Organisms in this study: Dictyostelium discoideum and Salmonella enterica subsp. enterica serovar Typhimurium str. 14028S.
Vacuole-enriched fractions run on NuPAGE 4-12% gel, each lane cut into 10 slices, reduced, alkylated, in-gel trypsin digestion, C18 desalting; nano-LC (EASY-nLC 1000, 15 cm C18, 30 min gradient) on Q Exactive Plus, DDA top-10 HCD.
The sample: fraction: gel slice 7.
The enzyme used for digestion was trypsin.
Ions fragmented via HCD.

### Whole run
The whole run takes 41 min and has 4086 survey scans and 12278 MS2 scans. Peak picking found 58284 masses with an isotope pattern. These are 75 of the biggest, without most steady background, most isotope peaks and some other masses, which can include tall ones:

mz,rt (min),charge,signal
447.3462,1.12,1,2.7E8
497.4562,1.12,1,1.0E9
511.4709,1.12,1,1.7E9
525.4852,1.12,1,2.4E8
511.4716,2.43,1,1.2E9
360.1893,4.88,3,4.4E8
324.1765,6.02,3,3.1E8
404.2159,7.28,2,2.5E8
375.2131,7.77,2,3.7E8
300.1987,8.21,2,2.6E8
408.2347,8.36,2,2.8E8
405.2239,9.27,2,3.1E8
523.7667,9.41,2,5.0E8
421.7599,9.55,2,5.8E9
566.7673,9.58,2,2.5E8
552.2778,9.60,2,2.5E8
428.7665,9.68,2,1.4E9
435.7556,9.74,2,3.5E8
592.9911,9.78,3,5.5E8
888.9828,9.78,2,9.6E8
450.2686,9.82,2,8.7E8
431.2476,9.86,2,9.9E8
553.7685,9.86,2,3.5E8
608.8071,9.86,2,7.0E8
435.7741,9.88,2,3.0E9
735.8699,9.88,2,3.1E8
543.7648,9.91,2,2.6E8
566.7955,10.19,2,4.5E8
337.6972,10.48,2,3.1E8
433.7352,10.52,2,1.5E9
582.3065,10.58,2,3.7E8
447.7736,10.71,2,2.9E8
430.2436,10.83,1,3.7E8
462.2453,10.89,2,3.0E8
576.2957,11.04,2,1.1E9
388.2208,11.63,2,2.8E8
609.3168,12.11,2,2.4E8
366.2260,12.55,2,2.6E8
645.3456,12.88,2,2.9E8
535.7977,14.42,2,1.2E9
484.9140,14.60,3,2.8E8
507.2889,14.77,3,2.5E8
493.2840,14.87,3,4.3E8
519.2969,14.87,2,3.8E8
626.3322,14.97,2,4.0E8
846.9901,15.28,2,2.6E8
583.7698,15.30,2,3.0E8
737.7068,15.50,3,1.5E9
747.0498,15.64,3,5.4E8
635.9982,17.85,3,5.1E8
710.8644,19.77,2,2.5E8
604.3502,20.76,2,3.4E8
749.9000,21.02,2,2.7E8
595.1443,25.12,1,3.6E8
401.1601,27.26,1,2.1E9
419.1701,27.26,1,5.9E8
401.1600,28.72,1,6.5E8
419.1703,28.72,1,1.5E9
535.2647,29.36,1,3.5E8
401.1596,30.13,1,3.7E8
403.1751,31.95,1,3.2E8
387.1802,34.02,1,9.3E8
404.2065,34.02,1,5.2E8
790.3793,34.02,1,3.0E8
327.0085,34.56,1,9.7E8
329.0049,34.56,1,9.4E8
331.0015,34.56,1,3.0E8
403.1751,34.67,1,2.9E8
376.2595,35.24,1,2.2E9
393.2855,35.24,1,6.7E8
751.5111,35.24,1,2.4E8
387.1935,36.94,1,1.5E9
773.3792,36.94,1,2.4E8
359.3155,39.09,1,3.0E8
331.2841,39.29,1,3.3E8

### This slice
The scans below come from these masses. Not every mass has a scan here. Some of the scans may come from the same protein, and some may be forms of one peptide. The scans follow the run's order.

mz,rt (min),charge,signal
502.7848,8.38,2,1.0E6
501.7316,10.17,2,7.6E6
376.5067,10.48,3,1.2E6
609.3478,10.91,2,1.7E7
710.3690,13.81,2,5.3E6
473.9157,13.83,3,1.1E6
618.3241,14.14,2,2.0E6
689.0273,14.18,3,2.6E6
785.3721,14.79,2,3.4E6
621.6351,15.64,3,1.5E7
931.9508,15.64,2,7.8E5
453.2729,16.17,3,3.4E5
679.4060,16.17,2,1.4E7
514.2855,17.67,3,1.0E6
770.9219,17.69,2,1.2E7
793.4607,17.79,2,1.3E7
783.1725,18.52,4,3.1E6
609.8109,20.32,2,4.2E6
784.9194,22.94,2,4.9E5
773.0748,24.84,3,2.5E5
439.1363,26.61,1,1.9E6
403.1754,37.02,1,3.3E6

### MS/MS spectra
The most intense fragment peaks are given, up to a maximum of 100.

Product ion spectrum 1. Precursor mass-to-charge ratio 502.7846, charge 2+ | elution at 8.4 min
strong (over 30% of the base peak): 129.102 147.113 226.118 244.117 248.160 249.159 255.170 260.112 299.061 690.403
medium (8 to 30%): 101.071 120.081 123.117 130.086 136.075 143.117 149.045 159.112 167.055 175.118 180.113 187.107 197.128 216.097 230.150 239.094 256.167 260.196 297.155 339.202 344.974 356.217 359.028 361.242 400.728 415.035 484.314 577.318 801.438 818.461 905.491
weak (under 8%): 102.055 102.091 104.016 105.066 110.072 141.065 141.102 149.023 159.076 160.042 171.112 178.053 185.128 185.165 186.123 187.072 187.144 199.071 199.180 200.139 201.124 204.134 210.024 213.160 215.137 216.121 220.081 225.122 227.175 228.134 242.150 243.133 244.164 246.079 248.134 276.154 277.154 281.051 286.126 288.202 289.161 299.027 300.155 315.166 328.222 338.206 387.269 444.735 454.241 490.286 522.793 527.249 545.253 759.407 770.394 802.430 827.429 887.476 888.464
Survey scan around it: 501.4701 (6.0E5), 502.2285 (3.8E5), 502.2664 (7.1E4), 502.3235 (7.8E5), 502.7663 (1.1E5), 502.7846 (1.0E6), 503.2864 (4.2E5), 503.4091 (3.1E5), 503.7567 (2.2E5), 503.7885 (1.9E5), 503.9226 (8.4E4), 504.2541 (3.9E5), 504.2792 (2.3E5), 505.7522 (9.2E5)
Matches: {"VSQISEITK": "firm, 99%"}
Source protein: Electron transfer flavoprotein subunit alpha, mitochondrial (etfa, Q54FD7)
Peak annotations:
101.071,immonium Q
102.055,immonium E
129.102,y1-H2O
130.086,y1-NH3
147.113,y1
159.112,a2
187.107,b2
230.150,y2-H2O
248.160,y2
289.161,y5 2+
297.155,b3-H2O
315.166,b3
361.242,y3
400.728,y7-H2O 2+
444.735,y8-NH3 2+
490.286,y4
577.318,y5
690.403,y6
801.438,y7-NH3
818.461,y7
887.476,y8-H2O
888.464,y8-NH3
905.491,y8

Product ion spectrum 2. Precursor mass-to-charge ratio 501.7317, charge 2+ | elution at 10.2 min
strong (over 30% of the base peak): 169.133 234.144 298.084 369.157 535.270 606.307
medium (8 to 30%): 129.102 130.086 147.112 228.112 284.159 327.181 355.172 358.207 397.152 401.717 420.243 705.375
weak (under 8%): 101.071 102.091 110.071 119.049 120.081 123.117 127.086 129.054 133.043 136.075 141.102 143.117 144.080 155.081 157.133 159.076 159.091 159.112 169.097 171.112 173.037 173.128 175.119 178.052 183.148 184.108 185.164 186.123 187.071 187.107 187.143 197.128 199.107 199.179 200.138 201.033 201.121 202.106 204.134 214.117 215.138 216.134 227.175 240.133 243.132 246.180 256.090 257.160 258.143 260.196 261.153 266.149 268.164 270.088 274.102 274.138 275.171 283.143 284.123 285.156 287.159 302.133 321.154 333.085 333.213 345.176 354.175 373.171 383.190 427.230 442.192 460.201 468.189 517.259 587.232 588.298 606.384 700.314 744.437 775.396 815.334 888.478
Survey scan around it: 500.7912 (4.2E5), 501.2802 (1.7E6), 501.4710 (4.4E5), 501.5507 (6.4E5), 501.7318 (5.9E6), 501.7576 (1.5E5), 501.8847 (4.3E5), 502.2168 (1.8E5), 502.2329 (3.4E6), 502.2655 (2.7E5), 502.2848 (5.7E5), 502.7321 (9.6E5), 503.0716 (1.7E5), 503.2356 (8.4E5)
Matches: {"C(pyrocam)GPVADSVSK": "fair, 75%", "none of these": "speculative, 25%"}
Source protein: Electron transfer flavoprotein subunit alpha, mitochondrial (etfa, Q54FD7), if the peptide is right
Peak annotations:
127.086,int GP-CO
129.102,y1-H2O
130.086,y1-NH3
143.117,int VA-CO
147.112,y1
155.081,int GP
159.076,int AD-CO
159.112,int SV-CO
169.097,int SV-H2O
169.133,int PV-CO
171.112,int VA
173.037,a2
187.071,int AD
187.107,int SV
197.128,int PV
201.033,b2
216.134,y2-H2O
234.144,y2
256.090,int ADS-H2O
268.164,int PVA
270.088,a3
274.102,int ADS
274.138,int SVS
284.123,int DSV-H2O
298.084,b3
302.133,int DSV
333.213,y3
369.157,a4
373.171,int VADS
383.190,int PVAD
397.152,b4
401.717,y8 2+
420.243,y4
468.189,b5
517.259,y5-H2O
535.270,y5
588.298,y6-H2O
606.307,y6
705.375,y7

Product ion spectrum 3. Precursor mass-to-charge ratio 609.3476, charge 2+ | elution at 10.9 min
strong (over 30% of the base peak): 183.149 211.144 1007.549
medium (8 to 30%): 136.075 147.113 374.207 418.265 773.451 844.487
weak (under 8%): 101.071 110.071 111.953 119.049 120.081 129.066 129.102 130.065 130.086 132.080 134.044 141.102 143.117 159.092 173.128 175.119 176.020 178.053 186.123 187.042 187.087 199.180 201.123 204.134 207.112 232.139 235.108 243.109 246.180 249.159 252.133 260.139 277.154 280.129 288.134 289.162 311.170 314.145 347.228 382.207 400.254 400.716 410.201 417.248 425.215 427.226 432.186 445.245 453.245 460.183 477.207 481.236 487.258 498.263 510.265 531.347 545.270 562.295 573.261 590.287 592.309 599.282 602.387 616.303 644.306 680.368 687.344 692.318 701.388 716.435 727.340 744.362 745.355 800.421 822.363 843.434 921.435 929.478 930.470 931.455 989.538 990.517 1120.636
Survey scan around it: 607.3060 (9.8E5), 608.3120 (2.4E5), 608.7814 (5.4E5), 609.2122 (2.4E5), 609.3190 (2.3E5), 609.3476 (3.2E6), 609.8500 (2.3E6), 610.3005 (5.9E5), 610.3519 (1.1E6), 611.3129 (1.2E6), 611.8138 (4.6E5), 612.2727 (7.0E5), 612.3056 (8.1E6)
Matches: {"PIYAGNAIATVK": "firm, 99%"}
Source protein: Electron transfer flavoprotein subunit alpha, mitochondrial (etfa, Q54FD7)
Peak annotations:
101.071,int AG-CO
129.066,int AG
129.102,y1-H2O
130.086,y1-NH3
136.075,immonium Y
147.113,y1
173.128,int TV-CO
183.149,a2
201.123,int TV
207.112,int YA-CO
211.144,b2
235.108,int YA
243.109,int AGN
246.180,y2
249.159,int IY-CO
277.154,int IY
314.145,int AGNA
347.228,y3
374.207,b3
400.254,y4-H2O
417.248,a4
418.265,y4
445.245,b4
531.347,y5
599.282,b6-NH3
602.387,y6
616.303,b6
687.344,b7
716.435,y7
773.451,y8
800.421,b8
844.487,y9
989.538,y10-H2O
990.517,y10-NH3
1007.549,y10
1120.636,y11

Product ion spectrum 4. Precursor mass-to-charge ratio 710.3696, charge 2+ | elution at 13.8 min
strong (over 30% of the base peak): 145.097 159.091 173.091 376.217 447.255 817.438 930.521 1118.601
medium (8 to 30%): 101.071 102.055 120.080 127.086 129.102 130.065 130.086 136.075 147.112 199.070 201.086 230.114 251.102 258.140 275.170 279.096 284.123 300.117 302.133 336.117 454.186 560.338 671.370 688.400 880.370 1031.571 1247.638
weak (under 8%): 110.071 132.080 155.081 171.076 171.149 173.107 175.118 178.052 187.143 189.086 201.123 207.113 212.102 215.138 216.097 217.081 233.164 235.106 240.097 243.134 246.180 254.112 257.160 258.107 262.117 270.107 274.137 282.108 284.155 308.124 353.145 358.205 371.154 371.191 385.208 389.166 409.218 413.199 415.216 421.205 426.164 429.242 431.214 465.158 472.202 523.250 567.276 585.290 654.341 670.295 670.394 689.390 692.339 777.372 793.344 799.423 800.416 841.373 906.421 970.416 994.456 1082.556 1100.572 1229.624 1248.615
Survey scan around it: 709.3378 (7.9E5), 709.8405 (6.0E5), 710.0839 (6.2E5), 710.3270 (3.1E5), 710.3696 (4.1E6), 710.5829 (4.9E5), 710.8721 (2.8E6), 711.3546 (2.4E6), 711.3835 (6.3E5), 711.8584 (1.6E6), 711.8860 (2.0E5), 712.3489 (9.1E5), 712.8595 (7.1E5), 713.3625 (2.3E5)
Matches: {"TAESTLEQLATQK": "firm, 99%"}
Source protein: V-SNARE family protein (vti1B, Q54R67)
Peak annotations:
101.071,immonium Q
102.055,immonium E
129.102,y1-H2O
130.086,y1-NH3
145.097,a2
147.112,y1
155.081,b2-H2O
171.076,int ST-H2O
173.091,b2
187.143,int TL-CO
189.086,int ST
199.070,int ES-H2O
201.086,int AE
212.102,int TQ-H2O
215.138,int TL
217.081,int ES
230.114,int TQ
240.097,int EQ-H2O
243.134,int LE
257.160,y2-H2O
258.107,int EQ
274.137,a3
275.170,y2
284.123,b3-H2O
302.133,b3
358.205,y3-H2O
371.154,b4-H2O
371.191,int LEQ
376.217,y3
389.166,b4
409.218,y7 2+
429.242,y4-H2O
431.214,int ESTL
447.255,y4
472.202,b5-H2O
560.338,y5
585.290,b6-H2O
671.370,y6-NH3
688.400,y6
799.423,y7-H2O
800.416,y7-NH3
817.438,y7
930.521,y8
1031.571,y9
1118.601,y10
1229.624,y11-H2O
1247.638,y11

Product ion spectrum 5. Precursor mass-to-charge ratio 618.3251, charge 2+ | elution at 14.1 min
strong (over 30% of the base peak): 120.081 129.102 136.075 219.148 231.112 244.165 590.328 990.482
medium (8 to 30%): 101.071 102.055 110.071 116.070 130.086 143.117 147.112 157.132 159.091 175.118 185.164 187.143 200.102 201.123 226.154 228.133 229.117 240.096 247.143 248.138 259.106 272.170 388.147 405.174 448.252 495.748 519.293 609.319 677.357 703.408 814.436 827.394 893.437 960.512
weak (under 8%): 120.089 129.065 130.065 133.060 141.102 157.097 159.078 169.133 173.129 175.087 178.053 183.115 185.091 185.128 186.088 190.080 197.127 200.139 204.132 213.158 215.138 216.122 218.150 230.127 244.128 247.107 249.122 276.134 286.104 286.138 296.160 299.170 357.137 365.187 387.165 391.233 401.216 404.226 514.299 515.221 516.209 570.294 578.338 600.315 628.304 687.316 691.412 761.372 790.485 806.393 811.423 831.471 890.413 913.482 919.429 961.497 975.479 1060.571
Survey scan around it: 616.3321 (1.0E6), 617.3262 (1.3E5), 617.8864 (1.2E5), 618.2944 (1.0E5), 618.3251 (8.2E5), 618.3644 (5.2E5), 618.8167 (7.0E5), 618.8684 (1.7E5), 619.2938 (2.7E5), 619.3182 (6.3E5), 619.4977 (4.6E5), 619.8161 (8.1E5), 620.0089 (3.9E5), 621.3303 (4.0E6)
Matches: {"QFEQIAAGFPK": "firm, 99%"}
Source protein: V-SNARE family protein (vti1B, Q54R67)
Peak annotations:
101.071,a1
102.055,immonium E
120.081,immonium F
129.065,int AG
129.102,y1-H2O
130.086,y1-NH3
147.112,y1
157.132,int IA-CO
185.128,int IA
200.102,int AAG
226.154,y2-H2O
244.165,y2
248.138,a2
259.106,b2-NH3
276.134,b2
387.165,b3-H2O
388.147,b3-NH3
391.233,y3
405.174,b3
448.252,y4
515.221,b4-H2O
516.209,b4-NH3
519.293,y5
590.328,y6
609.319,precursor-H2O 2+
628.304,b5-H2O
703.408,y7
814.436,y8-NH3
827.394,b8-H2O
831.471,y8
960.512,y9

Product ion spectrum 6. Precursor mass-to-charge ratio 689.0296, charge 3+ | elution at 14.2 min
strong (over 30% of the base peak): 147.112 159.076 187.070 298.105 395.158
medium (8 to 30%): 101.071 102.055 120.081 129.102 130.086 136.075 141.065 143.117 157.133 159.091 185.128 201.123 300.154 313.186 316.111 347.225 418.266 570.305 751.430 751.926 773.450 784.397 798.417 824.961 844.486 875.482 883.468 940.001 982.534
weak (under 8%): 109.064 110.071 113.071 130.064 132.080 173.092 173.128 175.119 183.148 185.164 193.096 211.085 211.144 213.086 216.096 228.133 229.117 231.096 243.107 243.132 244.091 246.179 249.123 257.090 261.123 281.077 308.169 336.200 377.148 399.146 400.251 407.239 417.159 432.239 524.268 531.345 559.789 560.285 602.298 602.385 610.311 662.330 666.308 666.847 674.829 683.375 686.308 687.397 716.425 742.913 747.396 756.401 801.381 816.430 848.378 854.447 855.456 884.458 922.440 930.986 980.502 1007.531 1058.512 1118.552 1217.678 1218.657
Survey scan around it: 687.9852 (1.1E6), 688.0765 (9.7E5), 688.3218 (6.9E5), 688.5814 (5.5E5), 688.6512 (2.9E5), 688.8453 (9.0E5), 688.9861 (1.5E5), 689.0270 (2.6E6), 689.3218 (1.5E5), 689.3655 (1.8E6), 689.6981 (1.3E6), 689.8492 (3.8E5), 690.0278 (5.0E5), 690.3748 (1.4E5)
Compared with scan 3, the neutral mass is about 847.39 Da heavier. The peaks in common include that scan's y3, y4, y5, y6, y7, y8, y9 and y10. Moved by the same mass: scan 3's b2 to 1058.512 (b9 here).
Matches: {"DAETFQRPIYAGNAIATVK": "firm, 99%"}
Source protein: Electron transfer flavoprotein subunit alpha, mitochondrial (etfa, Q54FD7)
Peak annotations:
101.071,immonium Q
102.055,immonium E
120.081,immonium F
129.102,y1-H2O
130.086,y1-NH3
136.075,immonium Y
147.112,y1
157.133,int AI-CO
159.076,a2
173.092,int AT
183.148,int PI-CO
185.128,int AI
187.070,b2
201.123,y4-NH3 2+
211.144,int PI
213.086,int ET-H2O
231.096,int ET
243.107,int AGN
246.179,y2
249.123,int TF
298.105,b3-H2O
316.111,b3
347.225,y3
399.146,b4-H2O
400.251,y4-H2O
417.159,b4
418.266,y4
531.345,y5
602.298,b10-H2O 2+
602.385,y6
666.308,b12-H2O 2+
687.397,y13 2+
716.425,y7
742.913,y14-NH3 2+
751.430,y14 2+
751.926,y14 2+ isotope
773.450,y8
816.430,y15-NH3 2+
824.961,y15 2+
844.486,y9
848.378,b7
875.482,y16 2+
930.986,y17-H2O 2+
940.001,y17 2+
1007.531,y10
1058.512,b9
1217.678,y12

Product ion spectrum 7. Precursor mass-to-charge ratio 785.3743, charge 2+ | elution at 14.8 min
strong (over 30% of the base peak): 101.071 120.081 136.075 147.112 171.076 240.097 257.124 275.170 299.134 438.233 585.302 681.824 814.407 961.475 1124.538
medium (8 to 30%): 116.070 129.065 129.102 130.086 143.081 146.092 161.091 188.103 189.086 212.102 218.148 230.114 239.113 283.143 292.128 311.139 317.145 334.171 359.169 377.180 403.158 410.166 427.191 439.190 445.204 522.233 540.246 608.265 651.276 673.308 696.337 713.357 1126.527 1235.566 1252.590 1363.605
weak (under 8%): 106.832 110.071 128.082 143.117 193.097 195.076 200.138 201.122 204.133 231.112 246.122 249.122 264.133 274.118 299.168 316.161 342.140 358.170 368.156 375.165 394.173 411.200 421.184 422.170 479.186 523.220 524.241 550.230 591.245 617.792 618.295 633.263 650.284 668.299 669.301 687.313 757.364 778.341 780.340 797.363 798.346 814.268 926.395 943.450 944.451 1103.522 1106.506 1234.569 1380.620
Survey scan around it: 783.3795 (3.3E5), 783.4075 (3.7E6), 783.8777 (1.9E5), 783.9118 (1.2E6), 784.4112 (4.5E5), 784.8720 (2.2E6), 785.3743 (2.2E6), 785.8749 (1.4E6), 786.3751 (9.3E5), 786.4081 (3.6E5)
Matches: {"STQQYFTQFYGAK isolated at M+1": "firm, 99%"}
Source protein: V-SNARE family protein (vti1B, Q54R67)
Peak annotations:
101.071,immonium Q
120.081,immonium F
129.065,int GA
129.102,y1-H2O
130.086,y1-NH3
136.075,immonium Y
147.112,y1
161.091,a2
171.076,b2-H2O
189.086,b2
200.138,y2-H2O
201.122,y2-NH3
212.102,int TQ-H2O
218.148,y2
230.114,int TQ
231.112,int FT-H2O
249.122,int FT
257.124,int QQ
264.133,int QY-CO
275.170,y3
283.143,int YF-CO
292.128,int QY
299.134,b3-H2O
311.139,int YF
317.145,b3
358.170,int TQQ
359.169,int FTQ-H2O
368.156,int FYG
377.180,int FTQ
427.191,b4-H2O
438.233,y4
445.204,b4
540.246,int QYFT
585.302,y5
608.265,b5
617.792,y10-H2O 2+
618.295,y10-H2O 2+ isotope
681.824,y11-H2O 2+
696.337,y6-NH3
713.357,y6
814.407,y7
944.451,y8-NH3
961.475,y8
1124.538,y9
1235.566,y10-NH3
1252.590,y10

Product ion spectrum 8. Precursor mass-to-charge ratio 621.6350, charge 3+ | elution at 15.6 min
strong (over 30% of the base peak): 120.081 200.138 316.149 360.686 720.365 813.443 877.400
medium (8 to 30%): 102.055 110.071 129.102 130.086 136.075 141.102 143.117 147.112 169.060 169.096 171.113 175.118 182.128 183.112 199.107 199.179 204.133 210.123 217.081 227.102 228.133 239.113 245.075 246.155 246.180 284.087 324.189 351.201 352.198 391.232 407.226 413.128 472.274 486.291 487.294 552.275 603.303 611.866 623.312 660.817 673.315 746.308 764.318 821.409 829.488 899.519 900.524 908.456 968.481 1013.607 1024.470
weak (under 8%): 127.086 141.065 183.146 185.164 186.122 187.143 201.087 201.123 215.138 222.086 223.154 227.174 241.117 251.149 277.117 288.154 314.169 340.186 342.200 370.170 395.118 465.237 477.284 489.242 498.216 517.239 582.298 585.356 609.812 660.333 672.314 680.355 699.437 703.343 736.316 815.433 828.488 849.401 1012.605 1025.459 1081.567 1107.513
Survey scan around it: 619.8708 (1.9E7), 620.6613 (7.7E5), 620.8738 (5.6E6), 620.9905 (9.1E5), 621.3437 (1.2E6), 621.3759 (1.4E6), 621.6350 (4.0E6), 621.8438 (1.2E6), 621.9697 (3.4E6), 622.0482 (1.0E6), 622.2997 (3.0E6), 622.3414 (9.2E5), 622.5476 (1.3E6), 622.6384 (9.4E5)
Matches: {"EGDEITHIFTPASNFGK": "firm, 99%"}
Source protein: Electron transfer flavoprotein subunit alpha, mitochondrial (etfa, Q54FD7)
Peak annotations:
102.055,a1
110.071,immonium H
120.081,immonium F
129.102,y1-H2O
130.086,y1-NH3
147.112,y1
169.060,b2-H2O
186.122,y2-H2O
204.133,y2
284.087,b3-H2O
351.201,y3
352.198,int ITH
360.686,y7 2+
370.170,int PASN
413.128,b4-H2O
465.237,y4
517.239,int PASNF
552.275,y5
609.812,y11 2+
623.312,y6
660.333,y12 2+
703.343,y7-NH3
720.365,y7
764.318,b7-H2O
821.409,y8
877.400,b8-H2O
968.481,y9
1024.470,b9-H2O
1081.567,y10

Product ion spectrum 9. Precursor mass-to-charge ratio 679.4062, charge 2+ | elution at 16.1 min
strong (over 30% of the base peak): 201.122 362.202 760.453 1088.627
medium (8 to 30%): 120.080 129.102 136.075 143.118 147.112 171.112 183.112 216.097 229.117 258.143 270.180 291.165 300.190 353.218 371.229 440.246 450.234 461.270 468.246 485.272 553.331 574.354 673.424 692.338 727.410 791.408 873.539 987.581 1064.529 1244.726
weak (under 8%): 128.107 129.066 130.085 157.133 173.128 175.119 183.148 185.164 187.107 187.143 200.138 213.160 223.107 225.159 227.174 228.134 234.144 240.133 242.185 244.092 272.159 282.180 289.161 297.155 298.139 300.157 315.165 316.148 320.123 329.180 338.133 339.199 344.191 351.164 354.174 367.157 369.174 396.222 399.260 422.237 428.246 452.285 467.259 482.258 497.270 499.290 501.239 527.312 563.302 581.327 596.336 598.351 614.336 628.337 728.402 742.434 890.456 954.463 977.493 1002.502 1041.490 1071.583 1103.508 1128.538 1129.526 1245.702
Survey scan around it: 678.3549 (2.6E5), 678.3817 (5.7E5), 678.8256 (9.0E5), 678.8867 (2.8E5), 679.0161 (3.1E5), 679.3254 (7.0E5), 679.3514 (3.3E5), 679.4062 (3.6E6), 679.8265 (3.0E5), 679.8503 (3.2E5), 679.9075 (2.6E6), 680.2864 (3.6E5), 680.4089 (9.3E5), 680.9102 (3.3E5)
Matches: {"LGVTNISVLVAGSK": "firm, 99%"}
Source protein: Electron transfer flavoprotein subunit alpha, mitochondrial (etfa, Q54FD7)
Peak annotations:
129.066,int AG
129.102,y1-H2O
130.085,y1-NH3
143.118,a2
147.112,y1
171.112,b2
173.128,int VT-CO
183.112,int VT-H2O
185.164,int VL-CO
187.107,int SV
200.138,int NI-CO
201.122,int VT
213.160,int VL
216.097,int TN
228.134,int NI
234.144,y2
240.133,int GVT-H2O
242.185,a3
258.143,int GVT
270.180,b3
282.180,int ISV-H2O
291.165,y3
297.155,int VTN-H2O
300.190,int ISV
315.165,int VTN
329.180,int TNI
344.191,y4-H2O
353.218,b4-H2O
362.202,y4
371.229,b4
399.260,int SVLV
428.246,int VTNI
461.270,y5
467.259,b5-H2O
468.246,b5-NH3
485.272,b5
574.354,y6
581.327,b6-NH3
598.351,b6
673.424,y7
760.453,y8
873.539,y9
987.581,y10
1088.627,y11
1244.726,y13

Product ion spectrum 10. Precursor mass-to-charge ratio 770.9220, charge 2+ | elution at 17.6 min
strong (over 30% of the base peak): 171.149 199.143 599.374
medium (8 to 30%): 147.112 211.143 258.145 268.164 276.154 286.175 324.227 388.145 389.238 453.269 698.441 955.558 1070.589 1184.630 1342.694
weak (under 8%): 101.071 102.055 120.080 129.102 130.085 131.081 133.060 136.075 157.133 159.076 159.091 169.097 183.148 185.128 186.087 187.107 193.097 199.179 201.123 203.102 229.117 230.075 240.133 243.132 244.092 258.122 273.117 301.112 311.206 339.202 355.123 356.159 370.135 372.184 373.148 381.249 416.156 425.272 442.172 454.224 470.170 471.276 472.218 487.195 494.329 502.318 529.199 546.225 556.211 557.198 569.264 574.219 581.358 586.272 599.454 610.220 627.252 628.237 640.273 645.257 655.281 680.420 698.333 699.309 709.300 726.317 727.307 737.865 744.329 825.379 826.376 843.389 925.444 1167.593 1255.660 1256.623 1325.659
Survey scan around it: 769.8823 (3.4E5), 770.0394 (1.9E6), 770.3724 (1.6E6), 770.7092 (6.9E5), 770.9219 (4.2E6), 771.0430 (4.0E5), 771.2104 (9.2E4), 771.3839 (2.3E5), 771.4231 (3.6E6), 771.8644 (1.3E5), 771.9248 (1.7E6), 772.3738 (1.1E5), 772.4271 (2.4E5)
Matches: {"VVSANDWAVPLIEK": "firm, 99%"}
Source protein: Electron transfer flavoprotein subunit alpha, mitochondrial (etfa, Q54FD7)
Peak annotations:
102.055,immonium E
129.102,y1-H2O
130.085,y1-NH3
131.081,int SA-CO
147.112,y1
159.076,int SA
159.091,immonium W
169.097,int VS-H2O
171.149,a2
183.148,int PL-CO
186.087,int AN
187.107,int VS
199.143,b2
211.143,int PL
230.075,int ND
243.132,int IE
258.122,int WA
258.145,y2-H2O
268.164,b3-H2O
273.117,int SAN
276.154,y2
286.175,b3
301.112,int AND
324.227,int PLI
339.202,b4-H2O
372.184,int VSAN
373.148,int DWA
381.249,int AVPL
388.145,int SAND
389.238,y3
416.156,int NDW
453.269,int PLIE
454.224,b5-NH3
472.218,int DWAV
487.195,int ANDW
502.318,y4
581.358,y5-H2O
599.374,y5
698.441,y6
825.379,b8-H2O
826.376,b8-NH3
843.389,b8
925.444,b9-NH3
955.558,y8
1070.589,y9
1167.593,y10-NH3
1184.630,y10
1255.660,y11
1325.659,y12-NH3
1342.694,y12

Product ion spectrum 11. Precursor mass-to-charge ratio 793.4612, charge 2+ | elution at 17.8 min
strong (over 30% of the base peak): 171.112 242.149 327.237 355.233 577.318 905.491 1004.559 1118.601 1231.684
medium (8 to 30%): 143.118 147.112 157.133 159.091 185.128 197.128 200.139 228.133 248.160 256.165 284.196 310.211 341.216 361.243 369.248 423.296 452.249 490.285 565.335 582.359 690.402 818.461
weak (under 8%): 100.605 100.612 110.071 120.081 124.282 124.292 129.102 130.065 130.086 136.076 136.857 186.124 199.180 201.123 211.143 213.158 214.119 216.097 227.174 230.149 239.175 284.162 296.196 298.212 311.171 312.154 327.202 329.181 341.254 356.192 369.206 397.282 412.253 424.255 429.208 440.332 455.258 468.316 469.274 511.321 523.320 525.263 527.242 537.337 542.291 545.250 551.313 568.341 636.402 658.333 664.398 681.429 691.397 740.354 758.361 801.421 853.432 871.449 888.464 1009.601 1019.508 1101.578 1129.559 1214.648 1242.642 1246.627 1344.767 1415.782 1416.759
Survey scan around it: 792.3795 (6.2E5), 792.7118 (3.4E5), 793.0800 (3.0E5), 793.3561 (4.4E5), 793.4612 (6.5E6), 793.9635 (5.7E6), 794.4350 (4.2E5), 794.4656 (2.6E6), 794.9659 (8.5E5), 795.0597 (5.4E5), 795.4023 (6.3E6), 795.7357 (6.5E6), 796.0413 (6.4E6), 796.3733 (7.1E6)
Compared with scan 1, the neutral mass is about 581.35 Da heavier. Shared peaks include scan 1's y1, y2, y3, y4, y5, y6, y7 and y8.
Matches: {"VAALLNVSQISEITK": "firm, 99%"}
Source protein: Electron transfer flavoprotein subunit alpha, mitochondrial (etfa, Q54FD7)
Peak annotations:
129.102,y1-H2O
130.086,y1-NH3
143.118,a2
147.112,y1
157.133,int AL-CO
171.112,b2
185.128,int AL
186.124,int NV-CO
199.180,int LL-CO
200.139,int LN-CO
201.123,int IS
214.119,int NV
216.097,int SQ
227.174,int LL
228.133,int LN
230.149,y2-H2O
242.149,b3
248.160,y2
256.165,int AAL
298.212,int ALL
311.171,int SQI-H2O
327.202,int LNV
327.237,a4
329.181,int SQI
341.216,int LLN
355.233,b4
361.243,y3
369.248,int AALL
412.253,int ALLN
429.208,int NVSQ
468.316,b5
490.285,y4
565.335,b6-NH3
577.318,y5
582.359,b6
664.398,b7-NH3
681.429,b7
690.402,y6
818.461,y7
888.464,y8-NH3
905.491,y8
1004.559,y9
1009.601,b10
1101.578,y10-NH3
1118.601,y10
1214.648,y11-NH3
1231.684,y11
1344.767,y12

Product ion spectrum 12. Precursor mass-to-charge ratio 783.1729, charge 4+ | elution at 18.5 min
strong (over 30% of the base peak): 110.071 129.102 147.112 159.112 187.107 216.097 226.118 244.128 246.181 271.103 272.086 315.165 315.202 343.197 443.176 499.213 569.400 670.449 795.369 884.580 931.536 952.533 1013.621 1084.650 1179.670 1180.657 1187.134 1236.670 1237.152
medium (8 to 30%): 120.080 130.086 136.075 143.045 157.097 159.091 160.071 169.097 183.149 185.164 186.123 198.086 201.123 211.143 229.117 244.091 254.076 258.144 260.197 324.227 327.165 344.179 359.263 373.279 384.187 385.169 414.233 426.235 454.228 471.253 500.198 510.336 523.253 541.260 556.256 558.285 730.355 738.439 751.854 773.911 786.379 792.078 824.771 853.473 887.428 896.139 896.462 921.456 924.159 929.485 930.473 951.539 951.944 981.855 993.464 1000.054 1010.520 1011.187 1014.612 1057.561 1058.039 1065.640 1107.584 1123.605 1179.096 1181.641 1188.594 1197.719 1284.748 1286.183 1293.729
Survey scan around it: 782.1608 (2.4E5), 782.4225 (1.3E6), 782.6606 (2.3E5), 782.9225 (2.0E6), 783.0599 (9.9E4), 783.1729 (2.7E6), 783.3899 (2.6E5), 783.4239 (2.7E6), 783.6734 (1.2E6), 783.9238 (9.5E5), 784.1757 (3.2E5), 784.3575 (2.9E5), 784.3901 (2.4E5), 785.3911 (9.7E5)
Matches: {"VSGVTNVVC(cam)VDHPTLEHSLAETITPIIVK isolated at M+1": "firm, 99%"}
Source protein: Electron transfer flavoprotein subunit alpha, mitochondrial (etfa, Q54FD7)
Peak annotations:
110.071,immonium H
129.102,y1-H2O
130.086,y1-NH3
147.112,y1
159.112,a2
169.097,b2-H2O
187.107,b2
226.118,b3-H2O
244.128,b3
246.181,y2
258.144,int GVT
315.165,int VTN
315.202,a4
324.227,int PII
343.197,b4
344.179,int TLE
359.263,y3
414.233,int VTNV
426.235,b5-H2O
541.260,b6-NH3
558.285,b6
569.400,y5
670.449,y6
824.771,y22 3+
884.580,y8
929.485,y25 3+
931.536,y17 2+
1000.054,y18 2+
1010.520,y28 3+
1013.621,y9
1057.561,y19 2+
1084.650,y10
1187.134,y21 2+
1236.670,y22 2+
1286.183,y23 2+

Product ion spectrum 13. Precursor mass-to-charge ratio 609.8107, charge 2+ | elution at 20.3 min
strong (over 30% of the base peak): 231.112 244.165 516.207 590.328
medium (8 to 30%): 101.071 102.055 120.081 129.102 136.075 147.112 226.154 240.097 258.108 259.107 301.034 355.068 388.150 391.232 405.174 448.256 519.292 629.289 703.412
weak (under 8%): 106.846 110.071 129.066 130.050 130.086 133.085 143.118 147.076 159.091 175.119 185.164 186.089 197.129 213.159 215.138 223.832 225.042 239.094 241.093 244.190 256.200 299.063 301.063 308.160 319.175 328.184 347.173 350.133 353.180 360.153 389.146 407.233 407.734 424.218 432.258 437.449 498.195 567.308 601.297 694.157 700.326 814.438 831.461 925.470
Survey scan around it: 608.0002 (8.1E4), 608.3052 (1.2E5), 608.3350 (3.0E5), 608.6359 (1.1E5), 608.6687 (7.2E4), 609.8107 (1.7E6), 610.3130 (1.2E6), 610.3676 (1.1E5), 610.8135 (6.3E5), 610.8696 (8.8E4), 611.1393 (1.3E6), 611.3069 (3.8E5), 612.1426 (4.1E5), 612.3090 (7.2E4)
Compared with scan 5, this peptide measures about 17.03 Da lighter. Recurring here: that scan's y1, y2, y3, y4, y5, y6, y7 and y8. Moved by the same mass: scan 5's b2 to 259.107, b3 to 388.150.
Matches: {"(pyro)-QFEQIAAGFPK": "firm, 99%"}
Source protein: V-SNARE family protein (vti1B, Q54R67)
Peak annotations:
101.071,immonium Q
102.055,immonium E
120.081,immonium F
129.066,int AG
129.102,y1-H2O
130.086,y1-NH3
147.112,y1
226.154,y2-H2O
231.112,a2
240.097,int EQ-H2O
241.093,b2-H2O
244.165,y2
258.108,int EQ
259.107,b2
347.173,int AAGF
360.153,a3
388.150,b3
391.232,y3
405.174,int FEQ
448.256,y4
498.195,b4-H2O
516.207,b4
519.292,y5
590.328,y6
601.297,precursor-NH3 2+
629.289,b5
700.326,b6
703.412,y7
814.438,y8-NH3
831.461,y8

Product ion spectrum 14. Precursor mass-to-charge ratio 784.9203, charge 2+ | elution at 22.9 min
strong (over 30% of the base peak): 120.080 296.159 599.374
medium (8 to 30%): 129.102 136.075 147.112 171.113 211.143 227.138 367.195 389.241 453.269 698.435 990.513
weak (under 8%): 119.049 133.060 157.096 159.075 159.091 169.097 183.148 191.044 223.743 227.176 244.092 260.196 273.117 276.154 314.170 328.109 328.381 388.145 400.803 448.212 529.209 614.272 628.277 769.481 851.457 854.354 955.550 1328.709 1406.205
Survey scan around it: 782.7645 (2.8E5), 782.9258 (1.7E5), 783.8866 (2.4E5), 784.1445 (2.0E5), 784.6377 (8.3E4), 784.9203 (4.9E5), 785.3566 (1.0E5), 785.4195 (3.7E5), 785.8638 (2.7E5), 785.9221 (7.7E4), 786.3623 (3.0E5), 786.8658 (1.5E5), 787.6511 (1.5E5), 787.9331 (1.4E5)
Compared with scan 10, the neutral mass is about 28.00 Da heavier. The peaks in common include that scan's y1, y2, y3, y5, y6 and y8. Moved by the same mass: that scan's b2 to 227.138, b3 to 314.170.
Matches: {"(fo)-VVSANDWAVPLIEK": "good, 90%"}
Source protein: Electron transfer flavoprotein subunit alpha, mitochondrial (etfa, Q54FD7)
Peak annotations:
129.102,y1-H2O
147.112,y1
159.075,int SA
159.091,immonium W
171.113,int AV
183.148,int PL-CO
211.143,int PL
227.138,b2
227.176,int LI
273.117,int SAN
276.154,y2
296.159,b3-H2O
314.170,b3
367.195,b4-H2O
388.145,int SAND
389.241,y3
453.269,int PLIE
599.374,y5
614.272,b6
698.435,y6
769.481,y7
854.354,b8-NH3
955.550,y8

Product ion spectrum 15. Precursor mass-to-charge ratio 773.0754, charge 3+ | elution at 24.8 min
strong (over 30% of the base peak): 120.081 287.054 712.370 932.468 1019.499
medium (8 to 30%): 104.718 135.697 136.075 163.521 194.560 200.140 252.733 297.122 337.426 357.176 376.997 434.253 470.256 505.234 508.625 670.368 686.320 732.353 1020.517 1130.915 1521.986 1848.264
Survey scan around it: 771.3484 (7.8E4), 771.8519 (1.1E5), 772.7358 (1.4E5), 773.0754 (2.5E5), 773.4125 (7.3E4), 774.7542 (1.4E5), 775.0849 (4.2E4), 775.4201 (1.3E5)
Matches: {"LENLLSTIEGNLSSLNLESNR isolated at M+1": "good, 90%"}
Source protein: V-SNARE family protein (vti1B, Q54R67)
Peak annotations:
357.176,b3
470.256,b4
505.234,y4
670.368,b6
732.353,y6
932.468,y8
1019.499,y9

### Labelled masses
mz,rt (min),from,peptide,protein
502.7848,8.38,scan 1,VSQISEITK,etfa
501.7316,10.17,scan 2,C(pyrocam)GPVADSVSK (uncertain),"etfa, if the peptide is right"
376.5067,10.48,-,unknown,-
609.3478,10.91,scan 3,PIYAGNAIATVK,etfa
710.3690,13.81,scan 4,TAESTLEQLATQK,vti1B
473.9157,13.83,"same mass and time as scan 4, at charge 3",TAESTLEQLATQK,vti1B
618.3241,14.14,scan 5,QFEQIAAGFPK,vti1B
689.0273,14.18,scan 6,DAETFQRPIYAGNAIATVK,etfa
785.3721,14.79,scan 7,STQQYFTQFYGAK isolated at M+1,vti1B
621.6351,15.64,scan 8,EGDEITHIFTPASNFGK,etfa
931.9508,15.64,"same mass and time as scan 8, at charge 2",EGDEITHIFTPASNFGK,etfa
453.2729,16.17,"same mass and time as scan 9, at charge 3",LGVTNISVLVAGSK,etfa
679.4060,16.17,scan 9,LGVTNISVLVAGSK,etfa
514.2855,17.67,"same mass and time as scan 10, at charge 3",VVSANDWAVPLIEK,etfa
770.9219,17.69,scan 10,VVSANDWAVPLIEK,etfa
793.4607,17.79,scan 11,VAALLNVSQISEITK,etfa
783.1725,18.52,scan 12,VSGVTNVVC(cam)VDHPTLEHSLAETITPIIVK isolated at M+1,etfa
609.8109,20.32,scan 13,(pyro)-QFEQIAAGFPK,vti1B
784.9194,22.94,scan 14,(fo)-VVSANDWAVPLIEK,etfa
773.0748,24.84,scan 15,LENLLSTIEGNLSSLNLESNR isolated at M+1,vti1B
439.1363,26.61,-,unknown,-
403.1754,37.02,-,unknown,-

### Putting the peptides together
- Scans 1, 3, 6, 8, 9, 10, 11, 12 and 14: 8 peptides of Electron transfer flavoprotein subunit alpha, mitochondrial (etfa, Q54FD7). These scans cover residues 54-67, 78-106, 114-130, 136-150, 153-171 and 198-211 of its 355 residues. Scan 2 may belong here too.
- Scans 4, 5, 7, 13 and 15: 4 peptides of V-SNARE family protein (vti1B, Q54R67). These scans cover residues 17-27, 40-60, 64-76 and 142-154 of its 269 residues.